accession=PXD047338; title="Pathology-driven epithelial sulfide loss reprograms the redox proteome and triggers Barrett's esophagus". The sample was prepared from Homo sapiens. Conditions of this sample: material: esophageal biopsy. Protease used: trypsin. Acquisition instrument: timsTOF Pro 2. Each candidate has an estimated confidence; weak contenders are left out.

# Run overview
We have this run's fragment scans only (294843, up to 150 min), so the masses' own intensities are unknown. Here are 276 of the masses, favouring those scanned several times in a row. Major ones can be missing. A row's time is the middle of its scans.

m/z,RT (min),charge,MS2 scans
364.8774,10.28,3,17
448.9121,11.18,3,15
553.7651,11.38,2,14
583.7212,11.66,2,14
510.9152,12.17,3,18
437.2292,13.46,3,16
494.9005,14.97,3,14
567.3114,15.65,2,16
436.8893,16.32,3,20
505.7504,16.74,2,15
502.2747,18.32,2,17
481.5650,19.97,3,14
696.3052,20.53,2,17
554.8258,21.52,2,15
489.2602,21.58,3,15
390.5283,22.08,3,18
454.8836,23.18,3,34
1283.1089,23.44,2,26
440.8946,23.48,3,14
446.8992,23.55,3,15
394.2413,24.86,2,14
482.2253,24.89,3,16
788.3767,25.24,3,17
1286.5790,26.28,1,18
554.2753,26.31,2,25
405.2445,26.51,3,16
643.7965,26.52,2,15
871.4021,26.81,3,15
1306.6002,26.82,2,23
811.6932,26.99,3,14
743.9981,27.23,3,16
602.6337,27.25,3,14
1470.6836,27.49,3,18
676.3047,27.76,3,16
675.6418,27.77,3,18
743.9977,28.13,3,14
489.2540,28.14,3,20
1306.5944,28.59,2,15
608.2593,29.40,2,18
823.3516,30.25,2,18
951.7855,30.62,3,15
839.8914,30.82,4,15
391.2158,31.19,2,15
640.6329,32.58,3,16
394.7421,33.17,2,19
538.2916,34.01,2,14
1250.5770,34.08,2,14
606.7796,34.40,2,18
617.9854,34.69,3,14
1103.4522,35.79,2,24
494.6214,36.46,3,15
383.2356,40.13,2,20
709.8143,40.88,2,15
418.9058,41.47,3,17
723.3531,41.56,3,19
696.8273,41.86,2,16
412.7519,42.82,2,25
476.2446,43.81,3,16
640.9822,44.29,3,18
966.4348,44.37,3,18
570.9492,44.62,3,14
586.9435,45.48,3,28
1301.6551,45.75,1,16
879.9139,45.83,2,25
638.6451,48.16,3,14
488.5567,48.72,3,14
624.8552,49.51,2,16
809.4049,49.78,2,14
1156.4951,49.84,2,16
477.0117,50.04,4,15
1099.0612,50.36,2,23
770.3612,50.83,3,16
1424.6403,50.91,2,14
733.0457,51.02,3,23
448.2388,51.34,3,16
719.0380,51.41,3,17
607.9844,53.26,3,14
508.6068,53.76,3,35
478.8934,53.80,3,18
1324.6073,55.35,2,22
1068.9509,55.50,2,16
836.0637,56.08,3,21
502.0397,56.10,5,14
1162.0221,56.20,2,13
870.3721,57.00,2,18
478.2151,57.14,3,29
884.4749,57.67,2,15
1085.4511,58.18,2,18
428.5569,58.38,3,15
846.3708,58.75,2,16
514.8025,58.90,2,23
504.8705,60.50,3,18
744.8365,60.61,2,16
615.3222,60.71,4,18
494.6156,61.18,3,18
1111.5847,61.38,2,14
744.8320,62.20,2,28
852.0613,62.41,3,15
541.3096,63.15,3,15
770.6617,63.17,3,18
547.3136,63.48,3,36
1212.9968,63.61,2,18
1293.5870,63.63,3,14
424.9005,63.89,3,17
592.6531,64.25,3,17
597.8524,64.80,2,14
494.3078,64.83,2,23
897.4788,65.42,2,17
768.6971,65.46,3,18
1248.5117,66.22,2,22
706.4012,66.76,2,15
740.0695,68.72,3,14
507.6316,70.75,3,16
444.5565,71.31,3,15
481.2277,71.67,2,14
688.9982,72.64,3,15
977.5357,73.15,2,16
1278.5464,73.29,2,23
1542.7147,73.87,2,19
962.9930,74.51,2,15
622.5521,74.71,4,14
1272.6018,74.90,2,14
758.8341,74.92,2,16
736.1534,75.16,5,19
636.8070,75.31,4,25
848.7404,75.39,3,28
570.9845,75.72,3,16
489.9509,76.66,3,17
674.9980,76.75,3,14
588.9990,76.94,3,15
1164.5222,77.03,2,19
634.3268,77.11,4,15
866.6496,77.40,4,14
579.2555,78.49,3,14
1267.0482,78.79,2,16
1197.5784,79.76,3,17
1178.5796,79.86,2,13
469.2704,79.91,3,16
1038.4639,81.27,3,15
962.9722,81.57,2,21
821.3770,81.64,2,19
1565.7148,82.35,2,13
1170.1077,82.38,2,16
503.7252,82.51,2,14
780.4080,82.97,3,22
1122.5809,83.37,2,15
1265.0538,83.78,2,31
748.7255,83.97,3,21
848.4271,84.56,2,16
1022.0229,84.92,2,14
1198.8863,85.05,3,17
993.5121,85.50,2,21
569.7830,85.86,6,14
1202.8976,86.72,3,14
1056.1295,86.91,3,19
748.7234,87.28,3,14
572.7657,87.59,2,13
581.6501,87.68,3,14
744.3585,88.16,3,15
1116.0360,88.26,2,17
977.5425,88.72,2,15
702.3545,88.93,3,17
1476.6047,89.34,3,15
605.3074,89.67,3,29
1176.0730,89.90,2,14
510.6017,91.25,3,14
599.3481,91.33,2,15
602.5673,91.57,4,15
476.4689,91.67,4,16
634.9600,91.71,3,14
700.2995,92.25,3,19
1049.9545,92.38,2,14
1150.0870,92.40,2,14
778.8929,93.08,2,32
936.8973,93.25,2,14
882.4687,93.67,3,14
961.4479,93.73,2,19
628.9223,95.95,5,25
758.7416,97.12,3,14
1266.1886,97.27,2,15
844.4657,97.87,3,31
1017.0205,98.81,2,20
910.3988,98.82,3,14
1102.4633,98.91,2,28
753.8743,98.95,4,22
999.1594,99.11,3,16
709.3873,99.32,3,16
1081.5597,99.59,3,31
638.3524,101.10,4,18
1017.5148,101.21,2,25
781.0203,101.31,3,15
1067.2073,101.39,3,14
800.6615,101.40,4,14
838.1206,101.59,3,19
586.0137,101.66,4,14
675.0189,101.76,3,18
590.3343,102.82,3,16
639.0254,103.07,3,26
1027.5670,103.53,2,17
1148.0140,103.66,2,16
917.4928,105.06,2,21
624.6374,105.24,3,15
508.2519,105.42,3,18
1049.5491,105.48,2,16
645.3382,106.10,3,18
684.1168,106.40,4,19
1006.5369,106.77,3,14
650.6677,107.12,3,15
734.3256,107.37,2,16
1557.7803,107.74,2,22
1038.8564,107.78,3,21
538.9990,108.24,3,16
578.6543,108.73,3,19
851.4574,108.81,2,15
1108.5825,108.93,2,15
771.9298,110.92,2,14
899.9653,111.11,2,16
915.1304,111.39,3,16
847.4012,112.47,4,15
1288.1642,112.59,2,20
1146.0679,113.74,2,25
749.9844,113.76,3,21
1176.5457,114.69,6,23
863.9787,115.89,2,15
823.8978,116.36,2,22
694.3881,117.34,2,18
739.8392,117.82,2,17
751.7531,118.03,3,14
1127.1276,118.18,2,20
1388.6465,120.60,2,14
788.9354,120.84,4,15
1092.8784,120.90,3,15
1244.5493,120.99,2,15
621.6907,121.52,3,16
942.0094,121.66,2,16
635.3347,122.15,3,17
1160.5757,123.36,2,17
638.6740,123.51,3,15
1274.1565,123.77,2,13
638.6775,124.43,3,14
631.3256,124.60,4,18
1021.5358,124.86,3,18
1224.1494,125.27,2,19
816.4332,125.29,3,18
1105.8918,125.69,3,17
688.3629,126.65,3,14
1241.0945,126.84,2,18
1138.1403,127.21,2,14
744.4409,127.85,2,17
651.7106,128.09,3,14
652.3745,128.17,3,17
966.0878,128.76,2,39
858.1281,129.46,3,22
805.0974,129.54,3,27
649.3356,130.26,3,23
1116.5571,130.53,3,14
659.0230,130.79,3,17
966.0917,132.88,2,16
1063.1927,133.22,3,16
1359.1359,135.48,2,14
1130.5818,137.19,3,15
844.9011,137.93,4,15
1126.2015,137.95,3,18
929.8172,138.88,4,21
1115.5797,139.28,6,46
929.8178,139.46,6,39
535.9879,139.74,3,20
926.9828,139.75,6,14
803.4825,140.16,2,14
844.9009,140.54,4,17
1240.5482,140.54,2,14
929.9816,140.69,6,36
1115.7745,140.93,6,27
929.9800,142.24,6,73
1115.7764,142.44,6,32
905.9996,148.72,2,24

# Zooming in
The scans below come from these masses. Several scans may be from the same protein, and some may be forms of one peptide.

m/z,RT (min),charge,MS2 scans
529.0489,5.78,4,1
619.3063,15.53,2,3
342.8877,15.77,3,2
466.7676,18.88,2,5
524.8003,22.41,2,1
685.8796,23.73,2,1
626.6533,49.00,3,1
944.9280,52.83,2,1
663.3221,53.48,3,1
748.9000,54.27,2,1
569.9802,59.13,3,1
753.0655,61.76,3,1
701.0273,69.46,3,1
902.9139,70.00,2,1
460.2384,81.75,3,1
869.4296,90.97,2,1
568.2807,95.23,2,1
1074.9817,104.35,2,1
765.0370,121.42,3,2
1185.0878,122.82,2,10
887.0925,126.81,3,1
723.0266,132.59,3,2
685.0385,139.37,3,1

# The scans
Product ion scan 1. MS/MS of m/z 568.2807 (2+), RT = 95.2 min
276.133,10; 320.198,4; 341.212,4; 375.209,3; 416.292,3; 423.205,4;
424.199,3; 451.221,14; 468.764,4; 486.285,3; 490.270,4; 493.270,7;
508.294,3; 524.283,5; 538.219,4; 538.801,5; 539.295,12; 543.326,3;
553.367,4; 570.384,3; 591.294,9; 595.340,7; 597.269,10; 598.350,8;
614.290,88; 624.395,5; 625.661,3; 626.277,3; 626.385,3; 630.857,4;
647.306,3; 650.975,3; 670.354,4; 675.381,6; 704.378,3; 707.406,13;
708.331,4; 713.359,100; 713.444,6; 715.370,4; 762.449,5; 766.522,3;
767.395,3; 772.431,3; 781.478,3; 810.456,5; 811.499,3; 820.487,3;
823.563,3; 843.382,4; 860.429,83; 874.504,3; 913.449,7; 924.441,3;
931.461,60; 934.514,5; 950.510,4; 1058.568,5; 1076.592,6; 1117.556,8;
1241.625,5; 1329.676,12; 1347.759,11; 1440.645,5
Fragment annotation: y_3 at 451.22; y_4 at 614.29; y_5 at 713.36; y_6 at 860.43; y_7 at 931.46; b_3 at 276.13; b_4 at 423.21; y_4-NH3 at 597.27; y_7-H2O at 913.45
Interpretation: GFAFVYFER
Probability correct: 99%

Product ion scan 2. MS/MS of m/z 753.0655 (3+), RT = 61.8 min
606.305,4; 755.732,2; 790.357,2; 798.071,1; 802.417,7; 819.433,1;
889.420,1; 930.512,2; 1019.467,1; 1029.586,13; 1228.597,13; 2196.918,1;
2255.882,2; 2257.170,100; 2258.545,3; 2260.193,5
Fragment annotation: y_7 at 790.36; y_8 at 889.42; y_11 at 1228.60; b_6 at 606.31; b_8 at 802.42; b_9 at 930.51; b_10 at 1029.59; precursor at 2257.17
Interpretation: RAASGYPVKVPLEVQEADEAK
Probability correct: 90%

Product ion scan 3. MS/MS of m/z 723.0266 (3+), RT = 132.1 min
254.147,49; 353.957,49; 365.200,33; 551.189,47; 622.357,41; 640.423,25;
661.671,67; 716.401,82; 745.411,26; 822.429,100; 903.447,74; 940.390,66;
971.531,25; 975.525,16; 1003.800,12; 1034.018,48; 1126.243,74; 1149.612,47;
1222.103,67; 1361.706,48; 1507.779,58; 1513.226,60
Fragment annotation: -
Interpretation: unidentified

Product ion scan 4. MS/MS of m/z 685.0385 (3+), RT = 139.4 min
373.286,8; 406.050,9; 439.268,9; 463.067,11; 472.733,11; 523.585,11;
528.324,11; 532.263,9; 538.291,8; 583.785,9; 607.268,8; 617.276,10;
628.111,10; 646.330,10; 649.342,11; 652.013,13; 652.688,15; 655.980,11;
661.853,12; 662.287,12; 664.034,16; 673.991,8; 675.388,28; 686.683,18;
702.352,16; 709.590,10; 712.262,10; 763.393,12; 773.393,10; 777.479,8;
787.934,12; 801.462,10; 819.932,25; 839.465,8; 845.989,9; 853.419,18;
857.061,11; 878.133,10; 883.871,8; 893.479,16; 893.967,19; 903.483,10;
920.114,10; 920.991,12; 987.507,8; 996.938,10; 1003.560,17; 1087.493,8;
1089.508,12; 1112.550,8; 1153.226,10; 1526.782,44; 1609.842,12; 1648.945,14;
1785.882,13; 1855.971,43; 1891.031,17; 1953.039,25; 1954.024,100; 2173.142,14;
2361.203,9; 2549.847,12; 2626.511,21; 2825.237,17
Fragment annotation: y_6 at 675.39; y_9 at 1003.56; y_11++ at 649.34; y_13++ at 763.39; y_14++ at 819.93; y_15++ at 893.48; y_17 at 1954.02; y_17+++ at 652.01; b_5 at 528.32; b_8 at 903.48; y_14-CH4SO++ at 787.93
Interpretation: VPAFLDLFM[+15.9949]QSLFKPGAR
Probability correct: 90%

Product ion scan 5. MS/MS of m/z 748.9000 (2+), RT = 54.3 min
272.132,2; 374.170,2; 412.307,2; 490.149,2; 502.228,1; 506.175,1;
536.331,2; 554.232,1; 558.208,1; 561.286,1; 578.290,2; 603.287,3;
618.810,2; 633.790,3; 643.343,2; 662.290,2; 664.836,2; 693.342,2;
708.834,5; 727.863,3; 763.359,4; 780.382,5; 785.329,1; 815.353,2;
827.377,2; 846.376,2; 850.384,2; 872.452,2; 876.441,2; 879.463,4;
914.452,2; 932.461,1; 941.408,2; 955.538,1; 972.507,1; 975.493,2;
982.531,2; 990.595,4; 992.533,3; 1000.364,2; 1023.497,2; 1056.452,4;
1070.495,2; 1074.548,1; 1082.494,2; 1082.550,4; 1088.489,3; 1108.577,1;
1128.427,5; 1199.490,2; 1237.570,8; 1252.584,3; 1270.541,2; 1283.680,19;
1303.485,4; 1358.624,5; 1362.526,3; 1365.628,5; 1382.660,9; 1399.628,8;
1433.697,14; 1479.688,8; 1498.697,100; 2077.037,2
Fragment annotation: -
Interpretation: no peptide assigned

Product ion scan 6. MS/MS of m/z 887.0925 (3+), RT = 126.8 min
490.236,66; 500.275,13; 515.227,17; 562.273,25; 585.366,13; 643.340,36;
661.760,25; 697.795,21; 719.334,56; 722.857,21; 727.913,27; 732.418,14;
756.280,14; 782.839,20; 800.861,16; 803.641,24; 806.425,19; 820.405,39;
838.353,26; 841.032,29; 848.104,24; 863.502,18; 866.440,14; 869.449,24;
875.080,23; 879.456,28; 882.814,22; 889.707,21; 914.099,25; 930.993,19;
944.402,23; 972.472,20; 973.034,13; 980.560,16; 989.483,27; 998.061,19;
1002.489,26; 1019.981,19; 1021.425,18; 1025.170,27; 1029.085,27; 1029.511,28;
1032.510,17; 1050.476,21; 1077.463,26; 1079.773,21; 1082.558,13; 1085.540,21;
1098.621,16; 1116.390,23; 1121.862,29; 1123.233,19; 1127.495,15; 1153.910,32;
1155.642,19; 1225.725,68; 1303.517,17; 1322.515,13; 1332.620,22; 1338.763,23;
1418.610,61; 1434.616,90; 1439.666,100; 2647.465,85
Fragment annotation: y_6 at 490.24; y_9 at 719.33; y_13 at 1077.46; y_16 at 1434.62; b_6 at 643.34; b_13 at 1338.76; b_22++ at 1085.54; y_15-H2O at 1303.52; b_9-H2O at 980.56; internal EEIK at 500.28
Interpretation: SIAEEIKNLVGALDEGDGESAAGSGGGR
Probability correct: 60%

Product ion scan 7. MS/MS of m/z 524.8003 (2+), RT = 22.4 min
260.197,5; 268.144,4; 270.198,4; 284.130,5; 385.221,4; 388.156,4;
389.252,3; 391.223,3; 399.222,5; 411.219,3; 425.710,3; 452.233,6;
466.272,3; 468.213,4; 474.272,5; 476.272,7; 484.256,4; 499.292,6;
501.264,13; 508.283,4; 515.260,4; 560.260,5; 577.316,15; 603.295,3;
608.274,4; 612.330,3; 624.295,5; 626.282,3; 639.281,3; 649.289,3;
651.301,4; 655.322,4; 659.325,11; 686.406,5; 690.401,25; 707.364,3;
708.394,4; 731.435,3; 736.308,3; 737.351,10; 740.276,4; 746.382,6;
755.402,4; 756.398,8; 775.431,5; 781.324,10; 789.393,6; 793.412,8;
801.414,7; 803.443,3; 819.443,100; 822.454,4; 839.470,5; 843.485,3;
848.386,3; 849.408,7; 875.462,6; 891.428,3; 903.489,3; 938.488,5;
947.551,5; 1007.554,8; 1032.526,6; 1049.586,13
Fragment annotation: y_2 at 260.20; y_4 at 476.27; y_5 at 577.32; y_6 at 690.40; y_7 at 819.44; y_8 at 947.55; y_8++ at 474.27; b_7 at 789.39
Interpretation: TKELTSELK
Probability correct: 99%

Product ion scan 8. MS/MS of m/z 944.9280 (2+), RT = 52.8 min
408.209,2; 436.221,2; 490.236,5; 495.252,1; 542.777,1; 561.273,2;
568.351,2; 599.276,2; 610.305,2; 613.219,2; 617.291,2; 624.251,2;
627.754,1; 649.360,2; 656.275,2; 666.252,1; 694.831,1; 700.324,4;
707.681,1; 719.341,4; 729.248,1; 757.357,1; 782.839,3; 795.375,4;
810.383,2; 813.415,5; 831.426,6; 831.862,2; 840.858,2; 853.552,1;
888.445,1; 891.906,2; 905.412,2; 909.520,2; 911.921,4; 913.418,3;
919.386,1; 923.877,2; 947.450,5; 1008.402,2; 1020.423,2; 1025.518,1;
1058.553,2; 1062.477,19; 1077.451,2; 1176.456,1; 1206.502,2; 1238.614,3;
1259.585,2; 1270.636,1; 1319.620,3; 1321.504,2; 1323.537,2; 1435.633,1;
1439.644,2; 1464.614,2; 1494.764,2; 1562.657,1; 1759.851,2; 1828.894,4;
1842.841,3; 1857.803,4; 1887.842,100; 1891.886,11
Fragment annotation: y_6 at 490.24; y_7 at 561.27; y_9 at 719.34; y_11 at 905.41; y_12 at 1020.42; y_13 at 1077.45; y_14 at 1206.50; y_15 at 1321.50; y_18 at 1562.66; b_6 at 568.35; b_8-NH3 at 795.38; b_16-NH3 at 1439.64
Interpretation: NLVGALDEGDGESAAGSGGGR
Probability correct: 90%

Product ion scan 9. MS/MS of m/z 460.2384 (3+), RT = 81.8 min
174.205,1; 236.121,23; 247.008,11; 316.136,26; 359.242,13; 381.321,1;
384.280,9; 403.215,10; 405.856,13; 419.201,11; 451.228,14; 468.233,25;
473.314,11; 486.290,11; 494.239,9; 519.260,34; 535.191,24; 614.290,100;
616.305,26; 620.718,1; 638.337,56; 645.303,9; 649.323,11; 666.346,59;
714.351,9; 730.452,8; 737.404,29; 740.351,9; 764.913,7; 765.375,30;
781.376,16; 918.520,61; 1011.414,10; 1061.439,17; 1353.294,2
Relative to scan 1, this peptide measures about 243.15 Da heavier. Shared peaks include that scan's y_3 and y_4. Moved by the same mass: that scan's b_4 to 666.35 (b_6 here).
Fragment annotation: y_3 at 451.23; y_4 at 614.29; b_5 at 519.26; b_6 at 666.35; a_6 at 638.34
Interpretation: SRGFAFVYFER
Probability correct: 90%

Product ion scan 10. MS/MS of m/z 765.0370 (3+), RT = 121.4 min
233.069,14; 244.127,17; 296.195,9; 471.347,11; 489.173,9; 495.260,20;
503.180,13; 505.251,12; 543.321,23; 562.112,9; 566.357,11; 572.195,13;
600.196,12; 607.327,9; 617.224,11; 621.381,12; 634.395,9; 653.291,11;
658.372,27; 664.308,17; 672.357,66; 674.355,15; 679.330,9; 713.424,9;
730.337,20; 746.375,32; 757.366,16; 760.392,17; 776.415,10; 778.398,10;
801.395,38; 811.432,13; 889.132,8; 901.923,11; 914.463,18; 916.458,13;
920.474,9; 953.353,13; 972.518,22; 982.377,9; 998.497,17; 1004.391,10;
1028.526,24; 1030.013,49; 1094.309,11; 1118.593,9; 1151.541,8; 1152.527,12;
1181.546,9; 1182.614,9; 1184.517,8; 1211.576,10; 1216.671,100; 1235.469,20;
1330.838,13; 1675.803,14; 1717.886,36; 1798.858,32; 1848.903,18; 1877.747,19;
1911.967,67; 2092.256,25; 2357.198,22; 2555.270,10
Fragment annotation: y_8 at 920.47; y_11 at 1181.55; y_16 at 1798.86; y_17 at 1911.97; y_18++ at 1030.01; b_4 at 495.26
Interpretation: AYFILDEFLM[+15.9949]GGDVQDTSKK
Probability correct: 90%

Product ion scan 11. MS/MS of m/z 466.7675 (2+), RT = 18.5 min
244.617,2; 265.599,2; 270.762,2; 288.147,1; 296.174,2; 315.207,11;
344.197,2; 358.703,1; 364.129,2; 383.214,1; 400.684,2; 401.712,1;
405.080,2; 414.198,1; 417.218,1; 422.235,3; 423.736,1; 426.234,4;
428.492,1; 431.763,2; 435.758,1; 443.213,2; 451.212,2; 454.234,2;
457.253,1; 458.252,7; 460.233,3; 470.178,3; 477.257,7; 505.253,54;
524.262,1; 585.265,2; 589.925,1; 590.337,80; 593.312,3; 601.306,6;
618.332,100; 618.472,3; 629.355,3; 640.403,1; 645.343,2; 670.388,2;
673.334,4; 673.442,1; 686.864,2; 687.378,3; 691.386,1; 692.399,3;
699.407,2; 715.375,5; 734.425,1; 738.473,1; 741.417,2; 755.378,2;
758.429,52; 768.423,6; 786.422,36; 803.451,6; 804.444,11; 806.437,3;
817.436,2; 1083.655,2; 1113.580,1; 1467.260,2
Fragment annotation: y_3 at 315.21; y_6 at 629.36; b_4 at 505.25; b_5 at 618.33; b_6 at 715.38; b_7 at 786.42; b_4-NH3++ at 244.62; b_5-NH3 at 601.31; b_7-H2O at 768.42; a_4 at 477.26; a_5 at 590.34; a_7 at 758.43; precursor-NH3++ at 458.25
Interpretation: FRSNLPAK
Probability correct: 95%

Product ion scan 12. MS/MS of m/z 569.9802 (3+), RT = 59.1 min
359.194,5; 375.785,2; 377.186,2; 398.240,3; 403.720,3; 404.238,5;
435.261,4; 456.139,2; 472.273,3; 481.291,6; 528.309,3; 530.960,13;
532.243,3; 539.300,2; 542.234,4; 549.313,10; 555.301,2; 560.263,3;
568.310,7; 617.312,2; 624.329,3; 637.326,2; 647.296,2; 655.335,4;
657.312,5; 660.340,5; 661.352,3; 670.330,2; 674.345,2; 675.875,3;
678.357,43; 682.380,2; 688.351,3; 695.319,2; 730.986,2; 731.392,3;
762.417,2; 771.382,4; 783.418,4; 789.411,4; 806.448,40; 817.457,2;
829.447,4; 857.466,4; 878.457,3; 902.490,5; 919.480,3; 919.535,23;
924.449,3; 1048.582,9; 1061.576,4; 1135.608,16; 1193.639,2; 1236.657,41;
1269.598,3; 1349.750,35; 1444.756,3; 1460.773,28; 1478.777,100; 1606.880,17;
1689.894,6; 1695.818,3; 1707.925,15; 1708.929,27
Against scan 7, this peptide measures about 659.33 Da heavier. The peaks in common include scan 7's b_7. Shifted by that mass: that scan's y_2 to 919.54 (y_7 here), y_4 to 1135.61 (y_9 here), y_5 to 1236.66 (y_10 here), y_6 to 1349.75 (y_11 here), y_7 to 1478.78 (y_12 here).
Fragment annotation: y_4 at 549.31; y_5 at 678.36; y_6 at 806.45; y_7 at 919.54; y_8 at 1048.58; y_9 at 1135.61; y_9++ at 568.31; y_10 at 1236.66; y_11 at 1349.75; y_12 at 1478.78; y_13 at 1606.88; b_3 at 359.19; b_4 at 472.27; b_7 at 789.41; b_8 at 902.49; b_11++ at 637.33; y_5-H2O at 660.34; y_12-H2O at 1460.77; y_12-NH3++ at 731.39; b_7-H2O at 771.38; precursor at 1707.93; precursor isotope at 1708.93
Interpretation: TKELTSELKENFIR
Probability correct: 99%

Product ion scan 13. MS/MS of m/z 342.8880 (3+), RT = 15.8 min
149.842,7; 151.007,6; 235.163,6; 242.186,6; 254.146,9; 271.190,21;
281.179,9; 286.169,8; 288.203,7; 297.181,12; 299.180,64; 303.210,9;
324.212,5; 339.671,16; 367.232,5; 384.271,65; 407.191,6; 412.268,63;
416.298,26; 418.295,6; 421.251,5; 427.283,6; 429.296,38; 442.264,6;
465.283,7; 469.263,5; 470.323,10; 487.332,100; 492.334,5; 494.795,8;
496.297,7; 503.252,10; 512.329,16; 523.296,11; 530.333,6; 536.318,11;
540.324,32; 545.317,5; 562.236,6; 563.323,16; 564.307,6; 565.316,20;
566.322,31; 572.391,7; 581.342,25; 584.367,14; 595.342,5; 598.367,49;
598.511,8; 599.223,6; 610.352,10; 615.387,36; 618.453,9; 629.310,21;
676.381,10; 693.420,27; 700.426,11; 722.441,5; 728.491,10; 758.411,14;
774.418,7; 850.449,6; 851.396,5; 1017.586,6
Fragment annotation: y_2 at 303.21; y_3 at 416.30; y_4 at 487.33; y_5 at 615.39; y_6 at 728.49; b_3 at 299.18; b_4 at 412.27; b_5 at 540.32; y_5-NH3 at 598.37; b_5-NH3 at 523.30; b_6-H2O++ at 297.18; a_3 at 271.19; a_4 at 384.27; a_5 at 512.33; internal LK at 242.19
Interpretation: RAALQALKR
Probability correct: 99%

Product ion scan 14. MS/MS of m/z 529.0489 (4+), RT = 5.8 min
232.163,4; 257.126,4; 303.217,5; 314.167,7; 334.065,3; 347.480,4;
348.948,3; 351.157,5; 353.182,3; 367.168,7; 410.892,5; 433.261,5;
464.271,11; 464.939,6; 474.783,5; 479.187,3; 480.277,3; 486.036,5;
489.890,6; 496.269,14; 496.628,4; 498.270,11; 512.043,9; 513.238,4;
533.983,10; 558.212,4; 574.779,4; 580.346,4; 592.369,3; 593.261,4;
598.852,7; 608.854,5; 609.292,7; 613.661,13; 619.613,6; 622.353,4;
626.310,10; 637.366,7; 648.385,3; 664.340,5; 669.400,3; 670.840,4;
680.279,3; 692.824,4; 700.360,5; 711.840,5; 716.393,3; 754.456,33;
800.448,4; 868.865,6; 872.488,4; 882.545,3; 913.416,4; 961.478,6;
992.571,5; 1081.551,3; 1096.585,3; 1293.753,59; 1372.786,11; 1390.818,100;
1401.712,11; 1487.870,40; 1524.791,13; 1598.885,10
Fragment annotation: y_2 at 303.22; y_6 at 754.46; y_7 at 882.55; y_10++ at 598.85; y_11 at 1293.75; y_12 at 1390.82; y_12+++ at 464.27; y_13 at 1487.87; y_13+++ at 496.63; y_15++ at 872.49; b_4 at 498.27; y_7-NH3++ at 433.26; y_12-H2O at 1372.79; y_14-NH3 at 1598.89; b_3-NH3 at 353.18; b_5-NH3 at 609.29; internal QQ at 257.13; internal QQQQ at 513.24; internal PKPEK at 580.35; internal PPGEKK at 637.37
Interpretation: IQQQQPPPGEKKPKPEKR
Probability correct: 99%

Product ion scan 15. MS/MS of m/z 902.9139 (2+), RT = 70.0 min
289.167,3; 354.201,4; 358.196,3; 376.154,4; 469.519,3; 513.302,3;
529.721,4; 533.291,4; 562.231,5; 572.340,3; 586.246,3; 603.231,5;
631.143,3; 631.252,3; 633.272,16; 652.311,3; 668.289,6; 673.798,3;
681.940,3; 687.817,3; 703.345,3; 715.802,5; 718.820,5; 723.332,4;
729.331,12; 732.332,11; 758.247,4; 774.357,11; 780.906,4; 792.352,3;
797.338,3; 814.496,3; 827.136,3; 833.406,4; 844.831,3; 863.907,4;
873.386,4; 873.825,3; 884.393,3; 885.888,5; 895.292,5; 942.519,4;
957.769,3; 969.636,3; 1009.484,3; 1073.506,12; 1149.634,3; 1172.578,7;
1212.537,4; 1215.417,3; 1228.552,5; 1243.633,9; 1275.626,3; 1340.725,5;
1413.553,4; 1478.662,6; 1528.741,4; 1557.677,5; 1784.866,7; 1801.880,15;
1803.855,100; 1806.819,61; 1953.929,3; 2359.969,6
Fragment annotation: y_10 at 1073.51; y_11 at 1172.58; y_12 at 1243.63; y_14 at 1528.74; b_3 at 376.15; b_4 at 562.23; b_5 at 633.27; b_6 at 732.33
Interpretation: M[+15.9949]EVWAVGDPSEEQLAK
Probability correct: 90%

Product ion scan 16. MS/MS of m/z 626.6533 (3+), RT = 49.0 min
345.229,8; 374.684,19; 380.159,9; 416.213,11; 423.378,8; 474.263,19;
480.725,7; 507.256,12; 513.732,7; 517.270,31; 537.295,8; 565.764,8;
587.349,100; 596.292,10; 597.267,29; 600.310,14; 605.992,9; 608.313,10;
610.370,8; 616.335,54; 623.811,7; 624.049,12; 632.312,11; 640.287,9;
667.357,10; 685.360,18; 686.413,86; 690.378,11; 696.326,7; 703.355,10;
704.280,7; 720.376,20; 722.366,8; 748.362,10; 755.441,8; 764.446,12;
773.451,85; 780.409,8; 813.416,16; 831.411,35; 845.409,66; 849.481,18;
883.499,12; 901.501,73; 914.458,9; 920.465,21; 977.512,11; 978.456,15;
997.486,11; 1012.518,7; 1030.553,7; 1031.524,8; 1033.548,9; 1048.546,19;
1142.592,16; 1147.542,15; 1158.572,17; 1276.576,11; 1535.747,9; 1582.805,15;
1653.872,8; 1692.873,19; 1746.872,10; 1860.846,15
Fragment annotation: y_6 at 748.36; y_6++ at 374.68; y_7 at 845.41; y_10 at 1158.57; y_11++ at 608.31; b_7 at 720.38; b_9 at 920.47; b_10 at 1033.55; b_10++ at 517.27; y_9-NH3 at 1012.52; b_7-NH3 at 703.36; b_8-H2O at 831.41; b_8-H2O++ at 416.21
Interpretation: ALQNHVGEALPPEM[+15.9949]VTR
Probability correct: 90%
Another precursor seems to contribute: KTESAVSQM[+15.9949]QSVIELGR, charge 3, m/z 626.99; its peaks: y_4 at 474.26; y_5 at 587.35; y_6 at 686.41; y_7 at 773.45; y_8 at 901.50; b_9 at 978.46; y_9 at 1048.55

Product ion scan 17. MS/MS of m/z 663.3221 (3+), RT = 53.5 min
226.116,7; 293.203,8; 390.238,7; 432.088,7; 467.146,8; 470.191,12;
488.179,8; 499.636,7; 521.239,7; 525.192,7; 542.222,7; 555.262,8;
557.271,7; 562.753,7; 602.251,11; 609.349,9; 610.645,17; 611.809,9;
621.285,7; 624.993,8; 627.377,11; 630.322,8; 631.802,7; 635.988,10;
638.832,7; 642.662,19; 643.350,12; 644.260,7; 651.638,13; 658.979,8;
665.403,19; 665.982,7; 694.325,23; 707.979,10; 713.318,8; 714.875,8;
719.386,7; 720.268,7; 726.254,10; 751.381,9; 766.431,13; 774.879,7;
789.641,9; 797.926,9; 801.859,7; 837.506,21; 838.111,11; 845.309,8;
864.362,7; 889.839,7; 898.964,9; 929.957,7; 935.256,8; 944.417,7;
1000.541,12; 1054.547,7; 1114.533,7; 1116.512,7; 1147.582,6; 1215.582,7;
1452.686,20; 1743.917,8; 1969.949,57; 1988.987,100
Fragment annotation: y_5 at 665.40; y_6 at 766.43; y_8 at 1000.54; y_9 at 1147.58; y_14 at 1743.92; b_6 at 713.32; b_4-H2O at 470.19
Interpretation: EDKDPQKM[+15.9949]YATIYELK
Probability correct: 90%

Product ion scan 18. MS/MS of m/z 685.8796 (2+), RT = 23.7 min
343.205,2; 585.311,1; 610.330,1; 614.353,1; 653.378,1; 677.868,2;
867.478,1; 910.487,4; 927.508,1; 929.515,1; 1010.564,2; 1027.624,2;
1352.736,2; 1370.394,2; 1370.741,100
Fragment annotation: y_3 at 343.21; y_9 at 927.51; y_5-NH3 at 610.33; y_9-NH3 at 910.49; precursor at 1370.74
Interpretation: GSSLVGATAQRPAR
Probability correct: 60%

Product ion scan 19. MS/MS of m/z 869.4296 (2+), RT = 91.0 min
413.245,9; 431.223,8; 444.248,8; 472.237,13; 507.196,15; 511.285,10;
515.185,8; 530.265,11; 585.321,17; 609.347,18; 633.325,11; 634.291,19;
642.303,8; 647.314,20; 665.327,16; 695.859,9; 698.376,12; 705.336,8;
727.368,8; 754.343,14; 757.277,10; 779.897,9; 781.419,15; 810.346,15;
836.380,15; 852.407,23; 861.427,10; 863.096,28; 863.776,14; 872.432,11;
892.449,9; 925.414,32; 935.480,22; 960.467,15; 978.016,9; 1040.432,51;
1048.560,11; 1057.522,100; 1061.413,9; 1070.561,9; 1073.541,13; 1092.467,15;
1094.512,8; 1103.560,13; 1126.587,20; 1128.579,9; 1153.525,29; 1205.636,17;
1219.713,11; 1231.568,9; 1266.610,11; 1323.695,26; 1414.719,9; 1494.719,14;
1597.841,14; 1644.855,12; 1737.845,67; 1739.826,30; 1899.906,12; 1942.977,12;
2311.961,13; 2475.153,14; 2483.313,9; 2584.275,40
Fragment annotation: y_8 at 925.41; y_9 at 1040.43; y_10 at 1153.53; y_11 at 1266.61; b_5 at 472.24; b_6 at 585.32; precursor at 1737.85
Interpretation: LATDALLDGGSEAYWR
Probability correct: 90%

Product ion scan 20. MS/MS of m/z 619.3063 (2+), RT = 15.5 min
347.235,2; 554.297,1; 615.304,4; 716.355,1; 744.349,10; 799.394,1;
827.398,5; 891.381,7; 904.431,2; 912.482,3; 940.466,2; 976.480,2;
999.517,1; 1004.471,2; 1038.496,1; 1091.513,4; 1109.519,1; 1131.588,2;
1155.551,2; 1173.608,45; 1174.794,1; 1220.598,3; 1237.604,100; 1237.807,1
Fragment annotation: y_3 at 347.24; b_5 at 615.30; b_6 at 744.35; b_7 at 891.38; b_8 at 1004.47; b_9 at 1091.51; b_8-CH4SO at 940.47; a_6 at 716.36; a_8 at 976.48; precursor at 1237.60
Interpretation: LRDTEEM[+15.9949]LSK
Probability correct: 90%

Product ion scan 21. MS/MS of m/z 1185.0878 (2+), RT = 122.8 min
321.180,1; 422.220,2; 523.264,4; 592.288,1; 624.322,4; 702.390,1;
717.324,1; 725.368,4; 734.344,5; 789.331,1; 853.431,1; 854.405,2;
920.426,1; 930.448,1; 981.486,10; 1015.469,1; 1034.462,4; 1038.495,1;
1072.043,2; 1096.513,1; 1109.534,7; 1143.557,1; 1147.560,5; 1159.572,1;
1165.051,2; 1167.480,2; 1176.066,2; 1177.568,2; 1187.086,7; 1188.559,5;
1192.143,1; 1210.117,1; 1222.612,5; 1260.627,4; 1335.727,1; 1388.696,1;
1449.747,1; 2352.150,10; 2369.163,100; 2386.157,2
Fragment annotation: -
Interpretation: no peptide assigned

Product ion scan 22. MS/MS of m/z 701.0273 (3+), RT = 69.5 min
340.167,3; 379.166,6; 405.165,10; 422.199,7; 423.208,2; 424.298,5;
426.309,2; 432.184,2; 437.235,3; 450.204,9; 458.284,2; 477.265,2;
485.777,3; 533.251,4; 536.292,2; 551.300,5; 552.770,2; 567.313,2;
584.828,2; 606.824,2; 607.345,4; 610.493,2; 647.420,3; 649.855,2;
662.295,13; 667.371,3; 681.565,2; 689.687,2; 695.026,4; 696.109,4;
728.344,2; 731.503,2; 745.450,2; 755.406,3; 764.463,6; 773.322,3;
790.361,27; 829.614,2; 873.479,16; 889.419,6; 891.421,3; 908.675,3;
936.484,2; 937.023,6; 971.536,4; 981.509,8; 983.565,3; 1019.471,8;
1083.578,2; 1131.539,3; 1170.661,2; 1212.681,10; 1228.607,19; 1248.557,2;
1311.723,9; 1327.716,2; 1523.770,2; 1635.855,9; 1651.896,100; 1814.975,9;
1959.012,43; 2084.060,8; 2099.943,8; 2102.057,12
Compared with scan 2, this peptide measures about 156.11 Da lighter. The peaks in common include scan 2's y_7, y_8 and y_11. Moved by the same mass: that scan's b_10 to 873.48 (b_9 here).
Fragment annotation: y_5 at 533.25; y_6 at 662.30; y_7 at 790.36; y_8 at 889.42; y_10 at 1131.54; y_11 at 1228.61; y_15 at 1651.90; y_16 at 1814.98; y_17++ at 936.48; y_18 at 1959.01; b_5 at 450.20; b_9 at 873.48; b_10++ at 485.78; b_12 at 1212.68; b_12++ at 606.82; b_13 at 1311.72; y_7-NH3 at 773.32; b_5-H2O at 432.18; b_10-NH3++ at 477.27; precursor-H2O+++ at 695.03; internal PLEVQ at 567.31
Interpretation: AASGYPVKVPLEVQEADEAK
Probability correct: 99%

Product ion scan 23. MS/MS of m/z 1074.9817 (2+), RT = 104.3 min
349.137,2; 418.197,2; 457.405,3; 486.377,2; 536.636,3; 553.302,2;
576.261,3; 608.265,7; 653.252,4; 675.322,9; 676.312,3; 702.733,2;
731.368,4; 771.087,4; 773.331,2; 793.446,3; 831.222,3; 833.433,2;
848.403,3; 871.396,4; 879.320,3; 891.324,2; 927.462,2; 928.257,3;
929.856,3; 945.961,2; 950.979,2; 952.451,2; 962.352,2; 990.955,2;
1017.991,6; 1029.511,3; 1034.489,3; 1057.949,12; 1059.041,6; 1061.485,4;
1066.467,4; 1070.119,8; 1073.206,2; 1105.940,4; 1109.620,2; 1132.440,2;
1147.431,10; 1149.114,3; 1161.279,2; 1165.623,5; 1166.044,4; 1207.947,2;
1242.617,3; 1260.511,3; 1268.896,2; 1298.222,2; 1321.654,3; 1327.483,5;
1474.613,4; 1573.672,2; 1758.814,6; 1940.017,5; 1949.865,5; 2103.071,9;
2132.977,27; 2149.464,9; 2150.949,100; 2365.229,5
Fragment annotation: y_5 at 608.27; y_9 at 1147.43; y_10 at 1260.51; y_12 at 1474.61; y_13 at 1573.67; b_5 at 576.26; b_6 at 675.32
Interpretation: AEDFIVDVINM[+15.9949]DYGM[+15.9949]QEK
Probability correct: 90%

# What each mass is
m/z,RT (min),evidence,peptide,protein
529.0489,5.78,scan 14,IQQQQPPPGEKKPKPEKR,VARS1
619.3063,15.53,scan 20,LRDTEEM[+15.9949]LSK,CHMP4B
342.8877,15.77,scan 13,RAALQALKR,CHMP4B (or a close relative)
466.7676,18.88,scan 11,FRSNLPAK,RPL35A
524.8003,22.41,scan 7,TKELTSELK,LCN2
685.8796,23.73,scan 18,GSSLVGATAQRPAR (uncertain),"SOWAHC, if the peptide is right"
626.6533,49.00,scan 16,ALQNHVGEALPPEM[+15.9949]VTR,MEAK7
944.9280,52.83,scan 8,NLVGALDEGDGESAAGSGGGR,SOWAHC
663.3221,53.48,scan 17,EDKDPQKM[+15.9949]YATIYELK,LCN2
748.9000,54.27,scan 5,unlabelled,-
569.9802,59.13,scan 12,TKELTSELKENFIR,LCN2
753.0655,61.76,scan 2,RAASGYPVKVPLEVQEADEAK,VARS1
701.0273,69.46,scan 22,AASGYPVKVPLEVQEADEAK,VARS1
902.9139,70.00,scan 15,M[+15.9949]EVWAVGDPSEEQLAK,MEAK7
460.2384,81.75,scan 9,SRGFAFVYFER,TRA2A
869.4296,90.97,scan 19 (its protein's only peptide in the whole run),LATDALLDGGSEAYWR,FAM83A (rests on one peptide)
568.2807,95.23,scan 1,GFAFVYFER,TRA2A
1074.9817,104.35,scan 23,AEDFIVDVINM[+15.9949]DYGM[+15.9949]QEK,SAMHD1
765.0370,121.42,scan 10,AYFILDEFLM[+15.9949]GGDVQDTSKK,AP1S1
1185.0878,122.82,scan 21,unlabelled,-
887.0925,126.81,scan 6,SIAEEIKNLVGALDEGDGESAAGSGGGR (uncertain),"SOWAHC, if the peptide is right"
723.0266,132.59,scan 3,unlabelled,-
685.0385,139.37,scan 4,VPAFLDLFM[+15.9949]QSLFKPGAR,NELFCD

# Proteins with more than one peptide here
- Scans 1 and 9: 2 peptides of Transformer-2 protein homolog alpha (TRA2A, Q13595). These scans cover residues 159-169 of its 282 residues.
- Scans 2, 14 and 22: 3 peptides of Valine--tRNA ligase (VARS1, P26640). These scans cover residues 253-270 and 1222-1242 of its 1264 residues.
- Scans 7, 12 and 17: 3 peptides of Neutrophil gelatinase-associated lipocalin (LCN2, P80188). These scans cover residues 64-79 and 161-174 of its 198 residues.
- Scans 13 and 20: 2 peptides of Charged multivesicular body protein 4b (CHMP4B, Q9H444). These scans cover residues 29-38 and 63-71 of its 224 residues. 1 of the peptides could also come from a close relative.
- Scans 15 and 16: 2 peptides of MTOR-associated protein MEAK7 (MEAK7, Q6P9B6). These scans cover residues 49-65 and 406-421 of its 456 residues.